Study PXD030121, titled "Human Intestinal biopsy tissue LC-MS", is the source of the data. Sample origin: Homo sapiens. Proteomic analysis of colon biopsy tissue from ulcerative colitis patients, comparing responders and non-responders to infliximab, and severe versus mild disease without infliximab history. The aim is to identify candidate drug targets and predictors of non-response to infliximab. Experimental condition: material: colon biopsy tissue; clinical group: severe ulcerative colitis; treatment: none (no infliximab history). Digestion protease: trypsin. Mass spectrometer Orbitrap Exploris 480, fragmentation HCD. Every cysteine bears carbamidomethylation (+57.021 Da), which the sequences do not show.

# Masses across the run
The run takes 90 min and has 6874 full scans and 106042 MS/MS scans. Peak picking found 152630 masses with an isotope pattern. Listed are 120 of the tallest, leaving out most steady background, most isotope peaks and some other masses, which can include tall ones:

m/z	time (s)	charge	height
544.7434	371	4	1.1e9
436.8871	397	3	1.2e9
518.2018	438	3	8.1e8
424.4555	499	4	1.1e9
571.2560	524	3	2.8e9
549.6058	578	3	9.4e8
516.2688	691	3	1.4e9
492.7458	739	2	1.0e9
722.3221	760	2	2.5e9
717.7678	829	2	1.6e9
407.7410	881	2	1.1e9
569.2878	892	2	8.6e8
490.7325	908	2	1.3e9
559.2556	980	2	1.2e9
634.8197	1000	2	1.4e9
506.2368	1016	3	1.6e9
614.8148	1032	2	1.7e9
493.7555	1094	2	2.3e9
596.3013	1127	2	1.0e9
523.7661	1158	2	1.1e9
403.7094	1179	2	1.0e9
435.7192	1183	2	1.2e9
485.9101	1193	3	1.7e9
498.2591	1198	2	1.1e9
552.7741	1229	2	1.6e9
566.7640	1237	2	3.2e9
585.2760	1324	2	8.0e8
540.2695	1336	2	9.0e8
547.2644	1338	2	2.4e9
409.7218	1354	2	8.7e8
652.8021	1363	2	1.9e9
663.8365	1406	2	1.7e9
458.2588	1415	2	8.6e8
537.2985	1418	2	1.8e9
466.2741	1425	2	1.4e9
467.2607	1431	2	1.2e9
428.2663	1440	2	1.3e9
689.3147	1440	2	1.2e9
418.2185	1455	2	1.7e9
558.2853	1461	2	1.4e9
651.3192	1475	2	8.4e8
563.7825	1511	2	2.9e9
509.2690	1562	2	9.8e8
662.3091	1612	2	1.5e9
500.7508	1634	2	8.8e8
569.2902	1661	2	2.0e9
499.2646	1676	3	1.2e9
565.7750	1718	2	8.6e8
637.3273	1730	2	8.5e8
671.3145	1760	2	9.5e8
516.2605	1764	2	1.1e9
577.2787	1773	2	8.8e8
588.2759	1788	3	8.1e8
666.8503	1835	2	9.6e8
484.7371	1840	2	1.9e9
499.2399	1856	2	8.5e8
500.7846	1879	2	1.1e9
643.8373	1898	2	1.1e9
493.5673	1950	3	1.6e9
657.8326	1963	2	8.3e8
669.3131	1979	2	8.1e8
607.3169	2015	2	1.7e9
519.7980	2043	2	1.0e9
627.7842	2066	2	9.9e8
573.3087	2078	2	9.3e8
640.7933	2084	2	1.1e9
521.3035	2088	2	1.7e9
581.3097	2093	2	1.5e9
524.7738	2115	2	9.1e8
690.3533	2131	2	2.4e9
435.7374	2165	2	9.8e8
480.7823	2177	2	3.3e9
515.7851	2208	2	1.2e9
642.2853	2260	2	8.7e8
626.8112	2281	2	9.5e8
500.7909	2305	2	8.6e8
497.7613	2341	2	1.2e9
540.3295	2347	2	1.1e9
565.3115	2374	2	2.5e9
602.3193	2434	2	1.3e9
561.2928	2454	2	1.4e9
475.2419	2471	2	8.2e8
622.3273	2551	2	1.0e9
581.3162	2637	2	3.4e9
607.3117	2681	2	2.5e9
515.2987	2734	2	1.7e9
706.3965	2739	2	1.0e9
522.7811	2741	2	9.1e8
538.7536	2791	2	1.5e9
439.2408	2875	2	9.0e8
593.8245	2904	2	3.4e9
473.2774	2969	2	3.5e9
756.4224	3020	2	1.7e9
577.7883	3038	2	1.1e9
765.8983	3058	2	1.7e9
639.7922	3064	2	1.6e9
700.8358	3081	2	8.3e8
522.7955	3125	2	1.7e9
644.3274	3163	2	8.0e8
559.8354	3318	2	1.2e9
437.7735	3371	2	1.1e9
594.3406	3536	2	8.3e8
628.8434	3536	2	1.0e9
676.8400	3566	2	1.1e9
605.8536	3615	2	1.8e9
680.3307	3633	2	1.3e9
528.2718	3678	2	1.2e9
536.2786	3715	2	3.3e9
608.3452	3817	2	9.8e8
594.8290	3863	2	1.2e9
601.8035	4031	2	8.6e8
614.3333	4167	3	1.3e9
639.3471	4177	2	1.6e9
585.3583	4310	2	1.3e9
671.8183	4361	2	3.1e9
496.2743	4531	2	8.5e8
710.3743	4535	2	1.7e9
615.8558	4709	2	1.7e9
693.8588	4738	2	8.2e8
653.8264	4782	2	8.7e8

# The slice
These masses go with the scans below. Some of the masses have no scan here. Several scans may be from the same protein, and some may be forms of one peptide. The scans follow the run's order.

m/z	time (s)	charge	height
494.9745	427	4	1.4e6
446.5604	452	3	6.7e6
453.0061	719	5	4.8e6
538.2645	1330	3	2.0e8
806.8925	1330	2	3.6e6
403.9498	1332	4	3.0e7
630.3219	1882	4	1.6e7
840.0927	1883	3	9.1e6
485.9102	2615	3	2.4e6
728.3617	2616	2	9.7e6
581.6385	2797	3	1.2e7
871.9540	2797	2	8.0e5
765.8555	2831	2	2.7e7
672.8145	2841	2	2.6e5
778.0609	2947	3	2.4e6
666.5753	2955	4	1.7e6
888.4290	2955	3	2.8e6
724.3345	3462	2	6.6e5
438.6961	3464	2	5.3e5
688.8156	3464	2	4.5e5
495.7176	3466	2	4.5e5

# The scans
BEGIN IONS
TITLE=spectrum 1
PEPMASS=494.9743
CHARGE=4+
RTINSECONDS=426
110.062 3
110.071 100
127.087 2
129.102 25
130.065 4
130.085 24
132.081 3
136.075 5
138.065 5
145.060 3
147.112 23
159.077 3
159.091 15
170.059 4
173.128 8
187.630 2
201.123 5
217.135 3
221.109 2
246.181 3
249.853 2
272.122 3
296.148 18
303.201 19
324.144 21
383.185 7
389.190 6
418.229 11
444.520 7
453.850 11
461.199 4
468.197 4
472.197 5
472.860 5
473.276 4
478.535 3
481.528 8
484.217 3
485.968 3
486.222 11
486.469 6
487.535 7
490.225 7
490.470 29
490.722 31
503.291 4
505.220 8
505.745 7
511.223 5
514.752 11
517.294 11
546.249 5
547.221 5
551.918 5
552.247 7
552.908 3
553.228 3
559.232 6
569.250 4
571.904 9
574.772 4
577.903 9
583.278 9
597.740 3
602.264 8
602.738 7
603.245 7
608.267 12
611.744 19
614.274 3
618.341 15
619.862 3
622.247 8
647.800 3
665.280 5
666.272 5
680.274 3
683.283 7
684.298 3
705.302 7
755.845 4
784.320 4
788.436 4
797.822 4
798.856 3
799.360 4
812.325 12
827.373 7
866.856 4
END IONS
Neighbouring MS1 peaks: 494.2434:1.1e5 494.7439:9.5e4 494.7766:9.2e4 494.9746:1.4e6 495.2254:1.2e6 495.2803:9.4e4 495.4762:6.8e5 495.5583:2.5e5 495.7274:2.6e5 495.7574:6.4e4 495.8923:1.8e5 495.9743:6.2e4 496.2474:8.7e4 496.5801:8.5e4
Labelled peaks:
imm(H) 110.071
y1-H2O 129.102
y1-NH3 130.085
int. GS 145.060
y1 147.112
imm(W) 159.091
int. TV-CO 173.128
int. TV 201.123
y2 246.181
int. VDG 272.122
a2 296.148
y3 303.201
b2 324.144
y11(3+) 389.190
y4 418.229
b12(3+) 453.850
b4 468.197
b13(3+) 487.535
parent-H2O(4+) 490.470
parent-NH3(4+) 490.722
y10-H2O(2+) 505.745
y10(2+) 514.752
y5 517.294
b10(2+) 547.221
y16(3+) 551.918
b5 569.250
y11-NH3(2+) 574.772
b16(3+) 577.903
y11(2+) 583.278
b11-H2O(2+) 602.738
b11-H2O(2+) isotope 603.245
b11(2+) 611.744
y6 618.341
y12(2+) 647.800
b6-H2O 665.280
b6-NH3 666.272
b12(2+) 680.274
b6 683.283
y15(2+) 798.856
y15(2+) isotope 799.360
b7 812.325
y16(2+) 827.373
Shortlist:
1) HWGSTNEHGSEHTVDGVK [near certain]
Source protein: Carbonic anhydrase 1 (CA1, P00915)

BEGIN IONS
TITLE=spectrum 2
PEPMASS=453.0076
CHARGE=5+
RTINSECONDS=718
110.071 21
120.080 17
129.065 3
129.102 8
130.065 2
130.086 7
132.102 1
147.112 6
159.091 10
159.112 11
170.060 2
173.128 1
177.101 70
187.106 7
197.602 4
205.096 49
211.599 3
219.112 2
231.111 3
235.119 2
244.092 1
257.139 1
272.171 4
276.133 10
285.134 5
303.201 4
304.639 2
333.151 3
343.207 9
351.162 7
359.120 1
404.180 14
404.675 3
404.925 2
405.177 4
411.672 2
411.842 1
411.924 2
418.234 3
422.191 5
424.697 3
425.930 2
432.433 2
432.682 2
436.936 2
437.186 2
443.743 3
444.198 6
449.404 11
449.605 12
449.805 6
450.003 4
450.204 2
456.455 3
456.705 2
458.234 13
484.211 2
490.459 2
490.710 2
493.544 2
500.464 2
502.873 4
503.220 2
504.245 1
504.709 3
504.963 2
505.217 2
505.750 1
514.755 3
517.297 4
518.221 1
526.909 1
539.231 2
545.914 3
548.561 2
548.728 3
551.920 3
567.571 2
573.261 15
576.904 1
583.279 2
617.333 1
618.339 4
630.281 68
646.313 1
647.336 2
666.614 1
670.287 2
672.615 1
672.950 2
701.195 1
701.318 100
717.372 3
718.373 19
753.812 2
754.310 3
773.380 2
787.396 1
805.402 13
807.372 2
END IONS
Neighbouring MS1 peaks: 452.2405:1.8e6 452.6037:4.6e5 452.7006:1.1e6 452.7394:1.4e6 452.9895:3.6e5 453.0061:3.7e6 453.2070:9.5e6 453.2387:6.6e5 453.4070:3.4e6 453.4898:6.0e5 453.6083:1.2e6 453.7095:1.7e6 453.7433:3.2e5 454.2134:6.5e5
Relative to scan 1, this peptide measures about 284.13 Da heavier. Shared peaks include scan 1's y1, y3, y4, y5, y6, y10(2+), y11(2+) and y16(3+). Shifted by that mass, divided by the ion's charge: that scan's b11(2+) to 753.812 (b13(2+) here), b12(3+) to 548.561 (b14(3+) here), b16(3+) to 672.615 (b18(3+) here).
Labelled peaks:
imm(H) 110.071
imm(F) 120.080
y1-H2O 129.102
y1-NH3 130.086
y1 147.112
imm(W) 159.091
b3(2+) 211.599
a2 257.139
b2 285.134
y3 303.201
b4(2+) 304.639
b5(2+) 333.151
b3-H2O 404.180
b10(3+) 411.842
y4 418.234
b3 422.191
parent-H2O(5+) 449.404
parent-NH3(5+) 449.605
parent-NH3(5+) isotope 449.805
parent-NH3(5+) 2nd isotope 450.003
parent-NH3(5+) 3rd isotope 450.204
b8(2+) 484.211
b13(3+) 502.873
y10-H2O(2+) 505.750
y10(2+) 514.755
y5 517.297
b14(3+) 548.561
b9(2+) 548.728
y16(3+) 551.920
y11(2+) 583.279
y6 618.339
b18(3+) 672.615
b18(3+) isotope 672.950
b13(2+) 753.812
b13(2+) isotope 754.310
Shortlist:
1) HFHWGSTNEHGSEHTVDGVK [near certain]
Source protein: Carbonic anhydrase 1 (CA1, P00915)

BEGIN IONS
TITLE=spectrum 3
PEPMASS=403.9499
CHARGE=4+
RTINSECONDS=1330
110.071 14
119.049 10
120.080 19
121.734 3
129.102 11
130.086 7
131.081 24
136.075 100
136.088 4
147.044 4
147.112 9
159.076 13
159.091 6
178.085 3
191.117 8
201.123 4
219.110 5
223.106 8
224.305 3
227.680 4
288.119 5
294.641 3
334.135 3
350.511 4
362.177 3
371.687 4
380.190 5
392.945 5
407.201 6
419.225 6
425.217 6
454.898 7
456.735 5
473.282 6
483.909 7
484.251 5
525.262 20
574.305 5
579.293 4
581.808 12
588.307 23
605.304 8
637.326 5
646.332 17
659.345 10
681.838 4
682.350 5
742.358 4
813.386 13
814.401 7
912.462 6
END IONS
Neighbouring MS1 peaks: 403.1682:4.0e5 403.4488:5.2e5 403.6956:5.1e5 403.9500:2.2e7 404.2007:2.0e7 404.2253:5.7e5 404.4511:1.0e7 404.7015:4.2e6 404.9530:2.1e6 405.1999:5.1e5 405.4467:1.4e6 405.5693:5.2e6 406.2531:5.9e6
Labelled peaks:
imm(H) 110.071
y1-H2O 129.102
y1-NH3 130.086
int. SA-CO 131.081
imm(Y) 136.075
y1 147.112
int. SA 159.076
imm(W) 159.091
y2-NH3 201.123
a2 223.106
int. SAE 288.119
y5-NH3(2+) 294.641
y9(3+) 350.511
int. ELH-H2O 362.177
y6(2+) 371.687
int. ELH 380.190
y7(2+) 407.201
y4 419.225
y12(3+) 454.898
y8(2+) 456.735
y13(3+) 483.909
y9(2+) 525.262
y10(2+) 581.808
y5 605.304
y11-H2O(2+) 637.326
y11(2+) 646.332
y12(2+) 681.838
y6 742.358
y7 813.386
y8 912.462
Shortlist:
1) YSAELHVAHWNSAK [near certain]
Source protein: Carbonic anhydrase 1 (CA1, P00915)

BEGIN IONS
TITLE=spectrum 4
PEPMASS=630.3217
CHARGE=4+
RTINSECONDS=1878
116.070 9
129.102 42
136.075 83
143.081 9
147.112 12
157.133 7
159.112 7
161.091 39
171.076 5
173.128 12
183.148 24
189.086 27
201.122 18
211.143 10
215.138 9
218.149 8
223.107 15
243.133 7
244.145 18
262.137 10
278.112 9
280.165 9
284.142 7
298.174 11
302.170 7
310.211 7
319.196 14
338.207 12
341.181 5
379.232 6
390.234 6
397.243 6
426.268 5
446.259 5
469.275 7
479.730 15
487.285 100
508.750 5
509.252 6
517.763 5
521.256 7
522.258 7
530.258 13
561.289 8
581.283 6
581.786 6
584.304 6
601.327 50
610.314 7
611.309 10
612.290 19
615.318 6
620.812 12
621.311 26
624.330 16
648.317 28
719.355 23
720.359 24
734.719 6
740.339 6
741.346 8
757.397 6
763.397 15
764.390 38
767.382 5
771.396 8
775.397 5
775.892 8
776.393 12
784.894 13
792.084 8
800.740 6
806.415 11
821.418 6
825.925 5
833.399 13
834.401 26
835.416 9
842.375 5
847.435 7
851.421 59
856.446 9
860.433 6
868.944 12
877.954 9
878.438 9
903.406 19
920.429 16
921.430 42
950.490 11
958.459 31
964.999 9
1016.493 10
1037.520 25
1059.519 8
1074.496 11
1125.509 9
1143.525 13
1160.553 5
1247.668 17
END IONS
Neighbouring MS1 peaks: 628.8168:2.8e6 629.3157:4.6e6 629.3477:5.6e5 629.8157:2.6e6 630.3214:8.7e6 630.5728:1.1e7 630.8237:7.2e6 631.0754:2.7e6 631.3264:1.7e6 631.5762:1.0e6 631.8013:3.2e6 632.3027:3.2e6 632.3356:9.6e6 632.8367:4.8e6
Labelled peaks:
y1-H2O 129.102
imm(Y) 136.075
y1 147.112
a2 161.091
b2-H2O 171.076
int. PI-CO 183.148
b2 189.086
y2-NH3 201.122
int. PI 211.143
y2 218.149
y5(2+) 244.145
int. YN 278.112
int. PIS-H2O 280.165
int. PIS 298.174
y3-NH3 302.170
y3 319.196
int. PATA 341.181
y4 390.234
int. PISV 397.243
int. SLKP 426.268
y5-H2O 469.275
y5 487.285
y6-NH3 584.304
y6 601.327
y12(2+) 624.330
y7 764.390
b14-H2O(2+) 775.892
b14-H2O(2+) isotope 776.393
b14(2+) 784.894
y22(3+) 806.415
b15-NH3(2+) 825.925
y8-NH3 834.401
y8 851.421
b16-H2O(2+) 868.944
b16(2+) 877.954
y9 950.490
y18(2+) 964.999
b18(2+) 1016.493
y10 1037.520
b10-H2O 1125.509
b10 1143.525
y12 1247.668
Shortlist:
1) TSETK[Carbamyl]HDTSLKPISVSYNPATAK [likely]
Source protein: Carbonic anhydrase 1 (CA1, P00915), if the peptide is right

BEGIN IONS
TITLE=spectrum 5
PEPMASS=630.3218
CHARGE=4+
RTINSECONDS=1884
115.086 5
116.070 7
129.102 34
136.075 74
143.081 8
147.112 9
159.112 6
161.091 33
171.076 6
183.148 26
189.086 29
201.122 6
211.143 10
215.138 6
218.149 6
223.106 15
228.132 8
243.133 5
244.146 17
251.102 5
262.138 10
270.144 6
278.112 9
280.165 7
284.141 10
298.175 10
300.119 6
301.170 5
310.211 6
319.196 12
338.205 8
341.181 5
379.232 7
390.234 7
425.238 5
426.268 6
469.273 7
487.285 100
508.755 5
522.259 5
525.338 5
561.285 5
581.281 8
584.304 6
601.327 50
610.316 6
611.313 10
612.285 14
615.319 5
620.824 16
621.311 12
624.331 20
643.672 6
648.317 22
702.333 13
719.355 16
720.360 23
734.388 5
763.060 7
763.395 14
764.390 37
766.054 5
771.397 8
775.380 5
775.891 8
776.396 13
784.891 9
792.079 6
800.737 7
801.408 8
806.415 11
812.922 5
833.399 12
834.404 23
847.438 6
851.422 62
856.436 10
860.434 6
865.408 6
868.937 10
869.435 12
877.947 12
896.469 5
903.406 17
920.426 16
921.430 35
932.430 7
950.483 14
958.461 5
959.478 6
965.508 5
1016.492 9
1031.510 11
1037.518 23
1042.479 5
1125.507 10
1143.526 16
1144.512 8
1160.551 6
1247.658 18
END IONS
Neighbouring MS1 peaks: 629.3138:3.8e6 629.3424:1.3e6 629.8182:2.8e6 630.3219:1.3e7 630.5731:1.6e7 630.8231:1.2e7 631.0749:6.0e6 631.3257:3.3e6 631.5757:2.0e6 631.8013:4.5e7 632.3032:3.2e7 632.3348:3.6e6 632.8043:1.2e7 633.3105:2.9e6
Labelled peaks:
y1-H2O 129.102
imm(Y) 136.075
y1 147.112
a2 161.091
b2-H2O 171.076
int. PI-CO 183.148
b2 189.086
y2-NH3 201.122
int. PI 211.143
y2 218.149
int. SY-CO 223.106
y5(2+) 244.146
int. SY 251.102
int. PAT 270.144
int. YN 278.112
int. PIS-H2O 280.165
int. PIS 298.175
b3-H2O 300.119
y6(2+) 301.170
y3 319.196
int. PATA 341.181
y4 390.234
int. SLKP 426.268
y5-H2O 469.273
y5 487.285
y6-NH3 584.304
y6 601.327
y12(2+) 624.331
y18(3+) 643.672
y20(3+) 734.388
y7 764.390
b14-H2O(2+) 775.891
b14-H2O(2+) isotope 776.396
b14(2+) 784.891
y22(3+) 806.415
y8-NH3 834.404
y8 851.422
b16-H2O(2+) 868.937
b16-NH3(2+) 869.435
b16(2+) 877.947
y17(2+) 896.469
y9 950.483
b17(2+) 959.478
b18(2+) 1016.492
y10 1037.518
b10-H2O 1125.507
b10 1143.526
y12 1247.658
Shortlist:
1) TSETK[Carbamyl]HDTSLKPISVSYNPATAK [very likely]
Source protein: Carbonic anhydrase 1 (CA1, P00915)

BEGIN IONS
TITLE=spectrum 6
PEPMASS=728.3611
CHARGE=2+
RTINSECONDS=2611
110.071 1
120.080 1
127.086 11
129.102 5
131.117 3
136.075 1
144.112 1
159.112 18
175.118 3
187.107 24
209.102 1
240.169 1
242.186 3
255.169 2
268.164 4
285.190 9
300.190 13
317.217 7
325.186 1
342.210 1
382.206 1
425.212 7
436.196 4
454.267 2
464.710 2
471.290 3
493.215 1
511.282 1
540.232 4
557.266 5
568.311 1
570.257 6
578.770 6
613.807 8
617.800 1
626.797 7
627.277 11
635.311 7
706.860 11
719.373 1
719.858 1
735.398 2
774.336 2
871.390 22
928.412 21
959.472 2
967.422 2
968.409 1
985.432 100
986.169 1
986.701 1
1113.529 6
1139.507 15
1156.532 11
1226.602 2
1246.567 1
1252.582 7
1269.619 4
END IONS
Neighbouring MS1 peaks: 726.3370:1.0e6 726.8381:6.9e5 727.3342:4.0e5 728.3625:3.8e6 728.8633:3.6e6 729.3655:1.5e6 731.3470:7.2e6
Labelled peaks:
imm(F) 120.080
imm(Y) 136.075
a2 159.112
y1 175.118
b2 187.107
int. LK[Carbamyl] 285.190
b3 300.190
int. LK[Carbamyl]G 342.210
y3 425.212
y7(2+) 436.196
b4-NH3 454.267
y8(2+) 464.710
b4 471.290
y9(2+) 493.215
b5-NH3 511.282
b6-NH3 568.311
y10-NH3(2+) 570.257
y10(2+) 578.770
y11-NH3(2+) 626.797
y11(2+) 635.311
y6 774.336
y7 871.390
y8 928.412
y9-H2O 967.422
y9-NH3 968.409
y9 985.432
y10-NH3 1139.507
y10 1156.532
y11-NH3 1252.582
y11 1269.619
Shortlist:
1) SVLK[Carbamyl]GGPFSDSYR [very likely]
Source protein: Carbonic anhydrase 1 (CA1, P00915)

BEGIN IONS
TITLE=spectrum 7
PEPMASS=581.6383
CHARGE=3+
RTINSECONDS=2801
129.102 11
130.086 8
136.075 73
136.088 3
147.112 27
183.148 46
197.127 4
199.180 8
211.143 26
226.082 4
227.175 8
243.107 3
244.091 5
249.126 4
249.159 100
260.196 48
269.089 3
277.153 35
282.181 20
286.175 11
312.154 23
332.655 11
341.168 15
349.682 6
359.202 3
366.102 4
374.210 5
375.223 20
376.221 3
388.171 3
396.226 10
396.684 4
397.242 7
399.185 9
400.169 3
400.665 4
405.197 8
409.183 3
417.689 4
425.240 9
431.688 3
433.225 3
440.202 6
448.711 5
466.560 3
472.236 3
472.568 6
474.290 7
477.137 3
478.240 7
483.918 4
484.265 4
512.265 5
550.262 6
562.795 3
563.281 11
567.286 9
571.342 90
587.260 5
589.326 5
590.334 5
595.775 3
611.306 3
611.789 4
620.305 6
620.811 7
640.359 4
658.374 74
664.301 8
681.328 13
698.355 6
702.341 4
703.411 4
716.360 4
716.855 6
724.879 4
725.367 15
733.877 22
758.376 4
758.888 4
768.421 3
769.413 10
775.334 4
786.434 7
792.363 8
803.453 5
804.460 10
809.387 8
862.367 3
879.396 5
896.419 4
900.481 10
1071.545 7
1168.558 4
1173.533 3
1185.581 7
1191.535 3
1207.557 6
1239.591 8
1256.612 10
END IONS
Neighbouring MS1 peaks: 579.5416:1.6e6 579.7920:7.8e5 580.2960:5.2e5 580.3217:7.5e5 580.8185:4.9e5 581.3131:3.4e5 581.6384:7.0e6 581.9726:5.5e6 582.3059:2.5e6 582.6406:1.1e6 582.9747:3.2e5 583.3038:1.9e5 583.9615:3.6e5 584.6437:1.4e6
Labelled peaks:
y1-H2O 129.102
y1-NH3 130.086
imm(Y) 136.075
y1 147.112
int. PI-CO 183.148
int. PV 197.127
int. PI 211.143
int. NQ 243.107
a2 249.159
y2 260.196
b2 277.153
int. PIA 282.181
y5(2+) 286.175
int. PVD 312.154
b3 374.210
y3 375.223
int. SPVD 399.185
int. PVDI 425.240
y4 474.290
int. PIANGN 567.286
y5 571.342
y12-NH3(2+) 620.305
y12-NH3(2+) isotope 620.811
y6-H2O 640.359
y6 658.374
y14-H2O(2+) 724.879
y14-NH3(2+) 725.367
y14(2+) 733.877
y7-H2O 768.421
y7-NH3 769.413
y7 786.434
y8 900.481
y10 1071.545
y11-NH3 1168.558
y11 1185.581
y12-NH3 1239.591
y12 1256.612
Shortlist:
1) LYPIANGNNQSPVDIK [near certain]
Source protein: Carbonic anhydrase 1 (CA1, P00915)

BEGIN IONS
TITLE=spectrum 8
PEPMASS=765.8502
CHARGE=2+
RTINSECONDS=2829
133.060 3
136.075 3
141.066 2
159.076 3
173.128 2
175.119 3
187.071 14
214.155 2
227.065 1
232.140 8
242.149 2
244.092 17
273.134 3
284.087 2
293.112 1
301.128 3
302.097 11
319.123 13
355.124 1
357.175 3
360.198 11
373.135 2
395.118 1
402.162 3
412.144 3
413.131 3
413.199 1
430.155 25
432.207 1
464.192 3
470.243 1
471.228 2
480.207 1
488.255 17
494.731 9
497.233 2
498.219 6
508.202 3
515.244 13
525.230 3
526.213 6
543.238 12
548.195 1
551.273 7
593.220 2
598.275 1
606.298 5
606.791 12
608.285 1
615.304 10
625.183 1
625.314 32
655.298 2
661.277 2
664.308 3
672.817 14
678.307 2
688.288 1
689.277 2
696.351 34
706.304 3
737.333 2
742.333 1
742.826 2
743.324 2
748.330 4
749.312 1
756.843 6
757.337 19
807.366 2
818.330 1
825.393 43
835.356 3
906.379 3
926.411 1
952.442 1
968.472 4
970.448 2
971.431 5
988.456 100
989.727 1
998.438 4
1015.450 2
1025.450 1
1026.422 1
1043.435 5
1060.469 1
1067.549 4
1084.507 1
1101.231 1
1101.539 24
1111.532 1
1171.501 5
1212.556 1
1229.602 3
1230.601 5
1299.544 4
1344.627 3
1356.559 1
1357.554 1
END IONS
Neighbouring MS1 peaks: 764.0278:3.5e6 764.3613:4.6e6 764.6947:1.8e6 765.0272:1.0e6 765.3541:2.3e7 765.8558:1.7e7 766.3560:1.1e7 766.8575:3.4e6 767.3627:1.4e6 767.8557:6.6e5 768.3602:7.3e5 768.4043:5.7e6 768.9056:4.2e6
Labelled peaks:
imm(Y) 136.075
a2 159.076
y1 175.119
b2 187.071
int. QI-CO 214.155
y2 232.140
int. QI 242.149
int. DQ 244.092
b3-H2O 284.087
int. YE 293.112
b3 302.097
int. EDQ-H2O 355.124
int. DQI 357.175
y3 360.198
int. EDQ 373.135
a4 402.162
b4-H2O 412.144
b4-NH3 413.131
y7(2+) 413.199
b4 430.155
y4-H2O 470.243
y4-NH3 471.228
y4 488.255
y8(2+) 494.731
a5 515.244
b5-H2O 525.230
b5-NH3 526.213
b5 543.238
y9(2+) 551.273
y10-H2O(2+) 606.298
y10-NH3(2+) 606.791
y5-NH3 608.285
y10(2+) 615.304
y5 625.314
y11-NH3(2+) 664.308
y11(2+) 672.817
a6 678.307
b6-H2O 688.288
b6-NH3 689.277
y6 696.351
b6 706.304
y12(2+) 737.333
parent-H2O(2+) 756.843
parent-NH3(2+) 757.337
y7 825.393
b8 906.379
y8-H2O 970.448
y8-NH3 971.431
y8 988.456
a9 1015.450
b9-NH3 1026.422
b9 1043.435
y9-NH3 1084.507
y9 1101.539
b10 1171.501
y10 1229.602
b11 1299.544
y11 1344.627
Shortlist:
1) GEDQIYEAHQQGR [near certain]
Source protein: Marginal zone B- and B1-cell-specific protein (MZB1, Q8WU39)

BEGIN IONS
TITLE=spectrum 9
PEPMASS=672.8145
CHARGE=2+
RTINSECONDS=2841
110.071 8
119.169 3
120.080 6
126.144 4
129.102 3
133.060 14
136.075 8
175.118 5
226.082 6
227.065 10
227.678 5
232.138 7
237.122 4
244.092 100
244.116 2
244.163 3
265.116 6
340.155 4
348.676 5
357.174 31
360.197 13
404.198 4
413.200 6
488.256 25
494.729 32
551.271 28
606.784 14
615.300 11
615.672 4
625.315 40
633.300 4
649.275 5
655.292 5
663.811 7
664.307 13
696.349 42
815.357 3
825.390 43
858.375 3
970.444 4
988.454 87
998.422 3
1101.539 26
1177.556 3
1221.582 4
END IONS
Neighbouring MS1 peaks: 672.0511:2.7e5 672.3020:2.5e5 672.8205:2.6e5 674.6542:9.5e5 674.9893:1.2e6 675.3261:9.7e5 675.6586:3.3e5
Against scan 8, this peptide measures about 186.07 Da lighter. Shared peaks include scan 8's y6, y7, y7(2+), y8, y8(2+), y9, y9(2+) and y10(2+). Shifted by that mass: scan 8's b5 to 357.174 (b3 here).
Labelled peaks:
imm(H) 110.071
imm(Y) 136.075
y1 175.118
b2-H2O 226.082
b2-NH3 227.065
y2 232.138
b2 244.092
b3-NH3 340.155
y6(2+) 348.676
b3 357.174
y3 360.197
y7-H2O(2+) 404.198
y7(2+) 413.200
y4 488.256
y8(2+) 494.729
y9(2+) 551.271
y10-NH3(2+) 606.784
y10(2+) 615.300
y5 625.315
b5 649.275
parent-H2O(2+) 663.811
parent-NH3(2+) 664.307
y6 696.349
y7 825.390
y8-H2O 970.444
y8 988.454
y9 1101.539
Shortlist:
1) DQIYEAHQQGR [near certain]
Source protein: Marginal zone B- and B1-cell-specific protein (MZB1, Q8WU39)

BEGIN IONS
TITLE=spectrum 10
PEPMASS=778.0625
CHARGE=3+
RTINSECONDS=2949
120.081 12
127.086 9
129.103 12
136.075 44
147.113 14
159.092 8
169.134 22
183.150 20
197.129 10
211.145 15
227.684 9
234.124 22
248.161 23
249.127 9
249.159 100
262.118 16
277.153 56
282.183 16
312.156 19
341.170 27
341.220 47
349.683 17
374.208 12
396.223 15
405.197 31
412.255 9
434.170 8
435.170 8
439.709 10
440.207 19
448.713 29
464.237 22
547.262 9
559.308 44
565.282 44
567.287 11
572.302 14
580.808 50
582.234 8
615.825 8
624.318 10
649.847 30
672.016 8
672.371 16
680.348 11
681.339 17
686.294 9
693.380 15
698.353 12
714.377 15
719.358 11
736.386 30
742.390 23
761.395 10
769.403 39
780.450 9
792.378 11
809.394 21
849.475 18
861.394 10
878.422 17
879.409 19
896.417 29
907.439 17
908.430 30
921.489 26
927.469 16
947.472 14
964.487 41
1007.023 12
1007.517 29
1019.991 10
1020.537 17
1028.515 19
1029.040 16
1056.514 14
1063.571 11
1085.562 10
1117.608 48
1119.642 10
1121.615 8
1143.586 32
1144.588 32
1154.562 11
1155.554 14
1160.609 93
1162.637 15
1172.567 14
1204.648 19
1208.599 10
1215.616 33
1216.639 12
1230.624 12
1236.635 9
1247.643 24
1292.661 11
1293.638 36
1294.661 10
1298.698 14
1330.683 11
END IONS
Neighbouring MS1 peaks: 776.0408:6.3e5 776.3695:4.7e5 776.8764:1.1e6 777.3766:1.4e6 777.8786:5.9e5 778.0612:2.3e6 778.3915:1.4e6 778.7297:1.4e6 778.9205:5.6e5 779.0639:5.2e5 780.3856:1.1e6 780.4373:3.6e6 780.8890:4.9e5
Compared with scan 7, this peptide measures about 589.27 Da heavier. Shared peaks include scan 7's b2, b3 and y1. Moved by the same mass, divided by the ion's charge: that scan's y2 to 849.475 (y7 here), y3 to 964.487 (y8 here), y4 to 1063.571 (y9 here), y5 to 1160.609 (y10 here), y5(2+) to 580.808 (y10(2+) here).
Labelled peaks:
y1-H2O 129.103
imm(Y) 136.075
y1 147.113
y2 248.161
a2 249.159
b2 277.153
int. PIA 282.183
int. PVD 312.156
b3 374.208
int. PIAN 396.223
y4 464.237
y5-H2O 547.262
y5 565.282
int. PIANGN 567.287
y10-NH3(2+) 572.302
y10(2+) 580.808
y11-NH3(2+) 615.825
y11(2+) 624.318
b6 672.371
y6-NH3 719.358
y6 736.386
y7 849.475
y16-NH3(2+) 879.409
y8-NH3 947.472
y8 964.487
y19-NH3(2+) 1019.991
y19(2+) 1028.515
y9 1063.571
y10-NH3 1143.586
y10-NH3 isotope 1144.588
b11-H2O 1154.562
b11-NH3 1155.554
y10 1160.609
b11 1172.567
y11-NH3 1230.624
y11 1247.643
Shortlist:
1) LYPIANGNNQSPVDIK[Carbamyl]TSETK [very likely]
Source protein: Carbonic anhydrase 1 (CA1, P00915)

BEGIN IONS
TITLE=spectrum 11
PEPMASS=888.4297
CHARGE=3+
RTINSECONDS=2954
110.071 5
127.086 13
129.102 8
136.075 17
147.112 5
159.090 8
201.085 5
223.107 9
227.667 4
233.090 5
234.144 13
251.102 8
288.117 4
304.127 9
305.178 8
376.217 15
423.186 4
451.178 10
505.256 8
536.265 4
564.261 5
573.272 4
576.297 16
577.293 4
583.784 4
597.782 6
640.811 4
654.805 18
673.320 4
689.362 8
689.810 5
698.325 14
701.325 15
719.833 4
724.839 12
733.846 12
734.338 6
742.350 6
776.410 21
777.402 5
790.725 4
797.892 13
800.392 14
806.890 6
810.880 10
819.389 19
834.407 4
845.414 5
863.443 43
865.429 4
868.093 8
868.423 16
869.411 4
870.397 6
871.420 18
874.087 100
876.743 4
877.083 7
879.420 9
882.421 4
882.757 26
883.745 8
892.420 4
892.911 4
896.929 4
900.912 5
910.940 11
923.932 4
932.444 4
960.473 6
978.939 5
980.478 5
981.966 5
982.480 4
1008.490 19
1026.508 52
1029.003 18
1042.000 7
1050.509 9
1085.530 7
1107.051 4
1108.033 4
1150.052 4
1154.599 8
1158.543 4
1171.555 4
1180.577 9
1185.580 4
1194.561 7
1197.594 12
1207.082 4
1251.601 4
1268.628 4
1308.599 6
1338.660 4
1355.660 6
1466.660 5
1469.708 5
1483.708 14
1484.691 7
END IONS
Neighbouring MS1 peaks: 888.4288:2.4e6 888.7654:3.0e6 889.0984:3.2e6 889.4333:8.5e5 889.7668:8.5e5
Compared with scan 3, this peptide measures about 1050.50 Da heavier. Shared peaks include scan 3's y1. Moved by the same mass, divided by the ion's charge: scan 3's y4 to 1469.708 (y14 here), y6(2+) to 896.929 (y16(2+) here), y7(2+) to 932.444 (y17(2+) here), y8(2+) to 981.966 (y18(2+) here), y9(2+) to 1050.509 (y19(2+) here).
Labelled peaks:
imm(H) 110.071
y1-H2O 129.102
imm(Y) 136.075
y1 147.112
imm(W) 159.090
int. AE 201.085
a2 223.107
b2-H2O 233.090
y2 234.144
b2 251.102
int. SAE 288.117
b3-H2O 304.127
y3 305.178
y4 376.217
a4 423.186
b4 451.178
y5 505.256
a5 536.265
b5 564.261
y6 576.297
b10(2+) 597.782
b11(2+) 654.805
b12-NH3(2+) 689.810
b12(2+) 698.325
b6 701.325
b13-H2O(2+) 724.839
b13(2+) 733.846
y8 776.410
b7 800.392
b14-NH3(2+) 810.880
b14(2+) 819.389
y9-H2O 845.414
y9 863.443
b8 871.420
parent-H2O(3+) 882.421
parent-NH3(3+) 882.757
b15-NH3(2+) 892.420
y16(2+) 896.929
b15(2+) 900.912
y17-NH3(2+) 923.932
y17(2+) 932.444
b17-H2O(2+) 978.939
y18(2+) 981.966
b9 1008.490
y10 1026.508
y19-NH3(2+) 1042.000
y19(2+) 1050.509
y20(2+) 1107.051
b21-NH3(2+) 1171.555
y11-NH3 1180.577
b10 1194.561
y11 1197.594
y22(2+) 1207.082
y12-NH3 1251.601
y12 1268.628
b11 1308.599
y13-NH3 1338.660
y13 1355.660
b13 1466.660
y14 1469.708
Shortlist:
1) YSAELHVAHWNSAK[Carbamyl]YSSLAEAASK [very likely]
Source protein: Carbonic anhydrase 1 (CA1, P00915)

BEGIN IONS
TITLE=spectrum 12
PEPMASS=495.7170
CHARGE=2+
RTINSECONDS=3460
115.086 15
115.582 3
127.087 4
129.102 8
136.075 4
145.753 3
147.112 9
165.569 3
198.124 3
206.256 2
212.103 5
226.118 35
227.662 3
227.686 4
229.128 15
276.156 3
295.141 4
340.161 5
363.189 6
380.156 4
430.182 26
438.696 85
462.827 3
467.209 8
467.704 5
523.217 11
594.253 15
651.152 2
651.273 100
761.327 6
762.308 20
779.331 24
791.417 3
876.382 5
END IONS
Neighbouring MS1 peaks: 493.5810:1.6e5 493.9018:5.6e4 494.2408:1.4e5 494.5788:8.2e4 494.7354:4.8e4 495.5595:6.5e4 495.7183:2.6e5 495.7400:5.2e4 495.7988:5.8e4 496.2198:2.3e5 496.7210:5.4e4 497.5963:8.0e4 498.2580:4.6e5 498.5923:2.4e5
Labelled peaks:
y1-H2O 129.102
y1 147.112
int. PQ-CO 198.124
b3 212.103
int. PQ 226.118
y2 276.156
b4 340.161
y3 363.189
b5-NH3 380.156
y8-NH3(2+) 430.182
y8(2+) 438.696
y9(2+) 467.209
y4 523.217
y5 594.253
y6 651.273
y7-H2O 761.327
y7-NH3 762.308
y7 779.331
y8 876.382
Shortlist:
1) GGPQGACSEK [near certain]
Source protein: Marginal zone B- and B1-cell-specific protein (MZB1, Q8WU39)

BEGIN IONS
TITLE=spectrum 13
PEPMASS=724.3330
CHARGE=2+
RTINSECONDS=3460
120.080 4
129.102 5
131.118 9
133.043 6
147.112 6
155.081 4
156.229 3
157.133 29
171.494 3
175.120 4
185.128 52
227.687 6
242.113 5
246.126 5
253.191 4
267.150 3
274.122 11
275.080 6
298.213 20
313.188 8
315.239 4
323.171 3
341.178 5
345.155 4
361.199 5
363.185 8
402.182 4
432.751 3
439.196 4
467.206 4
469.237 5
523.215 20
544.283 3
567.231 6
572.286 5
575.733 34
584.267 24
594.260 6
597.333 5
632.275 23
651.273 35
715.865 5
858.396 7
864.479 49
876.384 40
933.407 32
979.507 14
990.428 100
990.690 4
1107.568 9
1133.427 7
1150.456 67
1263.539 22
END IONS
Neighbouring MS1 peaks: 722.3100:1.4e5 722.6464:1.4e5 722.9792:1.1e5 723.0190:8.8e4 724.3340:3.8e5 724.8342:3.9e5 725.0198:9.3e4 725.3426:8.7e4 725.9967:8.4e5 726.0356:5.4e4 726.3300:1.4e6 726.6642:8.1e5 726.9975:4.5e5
Against scan 12, the neutral mass is about 457.23 Da heavier. Recurring here: that scan's y1, y3, y4, y6, y8 and y9(2+).
Labelled peaks:
y1-H2O 129.102
imm(C(cam)) 133.043
y1 147.112
int. GP 155.081
a2 157.133
b2 185.128
int. LC-CO 246.126
int. LC 274.122
int. CGG 275.080
b3 298.213
y3 363.185
y9(2+) 467.206
y4 523.215
b6 572.286
y11(2+) 575.733
y12(2+) 632.275
y6 651.273
y8 876.384
y9 933.407
y10 990.428
y11-NH3 1133.427
y11 1150.456
y12 1263.539
Shortlist:
1) ALLCGGPQGACSEK [near certain]
Source protein: Marginal zone B- and B1-cell-specific protein (MZB1, Q8WU39)

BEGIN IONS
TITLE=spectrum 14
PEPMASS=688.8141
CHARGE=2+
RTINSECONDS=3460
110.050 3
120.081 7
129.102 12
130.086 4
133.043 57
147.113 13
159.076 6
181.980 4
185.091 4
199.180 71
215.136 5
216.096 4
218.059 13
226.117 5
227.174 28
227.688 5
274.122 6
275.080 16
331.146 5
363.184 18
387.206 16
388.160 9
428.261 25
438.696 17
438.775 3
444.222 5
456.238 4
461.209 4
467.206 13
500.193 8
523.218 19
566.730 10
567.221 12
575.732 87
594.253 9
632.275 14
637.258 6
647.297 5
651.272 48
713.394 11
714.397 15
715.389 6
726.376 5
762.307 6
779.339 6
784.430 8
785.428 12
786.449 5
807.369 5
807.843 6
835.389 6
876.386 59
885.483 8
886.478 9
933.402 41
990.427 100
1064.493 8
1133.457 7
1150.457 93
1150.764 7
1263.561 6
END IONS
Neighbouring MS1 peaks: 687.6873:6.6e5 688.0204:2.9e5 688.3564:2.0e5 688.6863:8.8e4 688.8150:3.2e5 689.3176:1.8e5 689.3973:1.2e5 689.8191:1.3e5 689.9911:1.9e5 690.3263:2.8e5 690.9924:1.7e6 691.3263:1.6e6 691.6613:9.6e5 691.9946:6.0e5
Compared with scan 13, the neutral mass is about 71.04 Da lighter. Shared peaks include scan 13's y6, y8, y9, y9(2+), y10, y11, y11(2+) and y12(2+). Moved by the same mass: scan 13's b3 to 227.174 (b2 here).
Labelled peaks:
y1-H2O 129.102
y1-NH3 130.086
imm(C(cam)) 133.043
y1 147.113
a2 199.180
int. CG 218.059
int. PQ 226.117
b2 227.174
int. LC 274.122
int. CGG 275.080
y3 363.184
b3 387.206
y8(2+) 438.696
b4 444.222
y9(2+) 467.206
y4 523.218
y11-H2O(2+) 566.730
y11-NH3(2+) 567.221
y11(2+) 575.732
y5 594.253
y12(2+) 632.275
y6 651.272
y7-NH3 762.307
y7 779.339
y8 876.386
y9 933.402
y10 990.427
y11 1150.457
Shortlist:
1) LLCGGPQGACSEK [near certain]
Source protein: Marginal zone B- and B1-cell-specific protein (MZB1, Q8WU39)

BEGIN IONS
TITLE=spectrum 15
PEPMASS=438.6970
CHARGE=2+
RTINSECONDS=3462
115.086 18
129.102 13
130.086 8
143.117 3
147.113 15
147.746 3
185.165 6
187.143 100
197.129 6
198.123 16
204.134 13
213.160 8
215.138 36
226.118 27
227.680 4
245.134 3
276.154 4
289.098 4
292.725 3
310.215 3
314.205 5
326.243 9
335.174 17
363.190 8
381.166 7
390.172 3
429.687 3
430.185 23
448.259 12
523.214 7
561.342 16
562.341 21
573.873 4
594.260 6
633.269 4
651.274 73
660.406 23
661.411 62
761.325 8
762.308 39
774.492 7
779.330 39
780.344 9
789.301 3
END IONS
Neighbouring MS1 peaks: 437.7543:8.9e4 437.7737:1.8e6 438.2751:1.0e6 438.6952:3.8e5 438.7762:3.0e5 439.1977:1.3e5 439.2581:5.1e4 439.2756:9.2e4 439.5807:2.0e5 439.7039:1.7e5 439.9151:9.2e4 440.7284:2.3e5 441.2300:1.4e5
Relative to scan 12, this peptide measures about 114.04 Da lighter. The peaks in common include that scan's y1, y2, y3, y4, y5, y6 and y7. Moved by the same mass: that scan's b4 to 226.118 (b2 here).
Labelled peaks:
y1-H2O 129.102
y1-NH3 130.086
y1 147.113
a2 198.123
b2 226.118
y2 276.154
int. GAC 289.098
y3 363.190
y7-H2O(2+) 381.166
y7(2+) 390.172
parent-H2O(2+) 429.687
parent-NH3(2+) 430.185
y4 523.214
y5 594.260
y6-H2O 633.269
y6 651.274
y7-H2O 761.325
y7-NH3 762.308
y7 779.330
Shortlist:
1) PQGACSEK [near certain]
Source protein: Marginal zone B- and B1-cell-specific protein (MZB1, Q8WU39)

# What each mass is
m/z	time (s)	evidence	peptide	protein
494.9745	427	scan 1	HWGSTNEHGSEHTVDGVK	CA1
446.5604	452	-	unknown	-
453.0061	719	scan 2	HFHWGSTNEHGSEHTVDGVK	CA1
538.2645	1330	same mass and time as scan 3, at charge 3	YSAELHVAHWNSAK	CA1
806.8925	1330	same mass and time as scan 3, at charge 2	YSAELHVAHWNSAK	CA1
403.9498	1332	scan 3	YSAELHVAHWNSAK	CA1
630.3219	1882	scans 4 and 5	TSETK[Carbamyl]HDTSLKPISVSYNPATAK	CA1
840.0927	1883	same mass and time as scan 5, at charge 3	TSETK[Carbamyl]HDTSLKPISVSYNPATAK	CA1
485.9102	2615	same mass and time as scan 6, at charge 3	SVLK[Carbamyl]GGPFSDSYR	CA1
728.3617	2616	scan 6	SVLK[Carbamyl]GGPFSDSYR	CA1
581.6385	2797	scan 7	LYPIANGNNQSPVDIK	CA1
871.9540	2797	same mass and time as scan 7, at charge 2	LYPIANGNNQSPVDIK	CA1
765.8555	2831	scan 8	GEDQIYEAHQQGR	MZB1
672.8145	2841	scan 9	DQIYEAHQQGR	MZB1
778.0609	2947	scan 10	LYPIANGNNQSPVDIK[Carbamyl]TSETK	CA1
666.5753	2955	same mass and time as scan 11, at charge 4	YSAELHVAHWNSAK[Carbamyl]YSSLAEAASK	CA1
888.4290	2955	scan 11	YSAELHVAHWNSAK[Carbamyl]YSSLAEAASK	CA1
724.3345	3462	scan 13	ALLCGGPQGACSEK	MZB1
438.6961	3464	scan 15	PQGACSEK	MZB1
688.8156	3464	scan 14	LLCGGPQGACSEK	MZB1
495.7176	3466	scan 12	GGPQGACSEK	MZB1

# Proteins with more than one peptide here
- Scans 1, 2, 3, 5, 6, 7, 10 and 11: 8 peptides of Carbonic anhydrase 1 (CA1, P00915). These scans cover residues 20-58, 78-90 and 95-138 of its 261 residues. Scan 4 may belong here too.
- Scans 8, 9, 12, 13, 14 and 15: 6 peptides of Marginal zone B- and B1-cell-specific protein (MZB1, Q8WU39). These scans cover residues 151-163 and 168-181 of its 189 residues.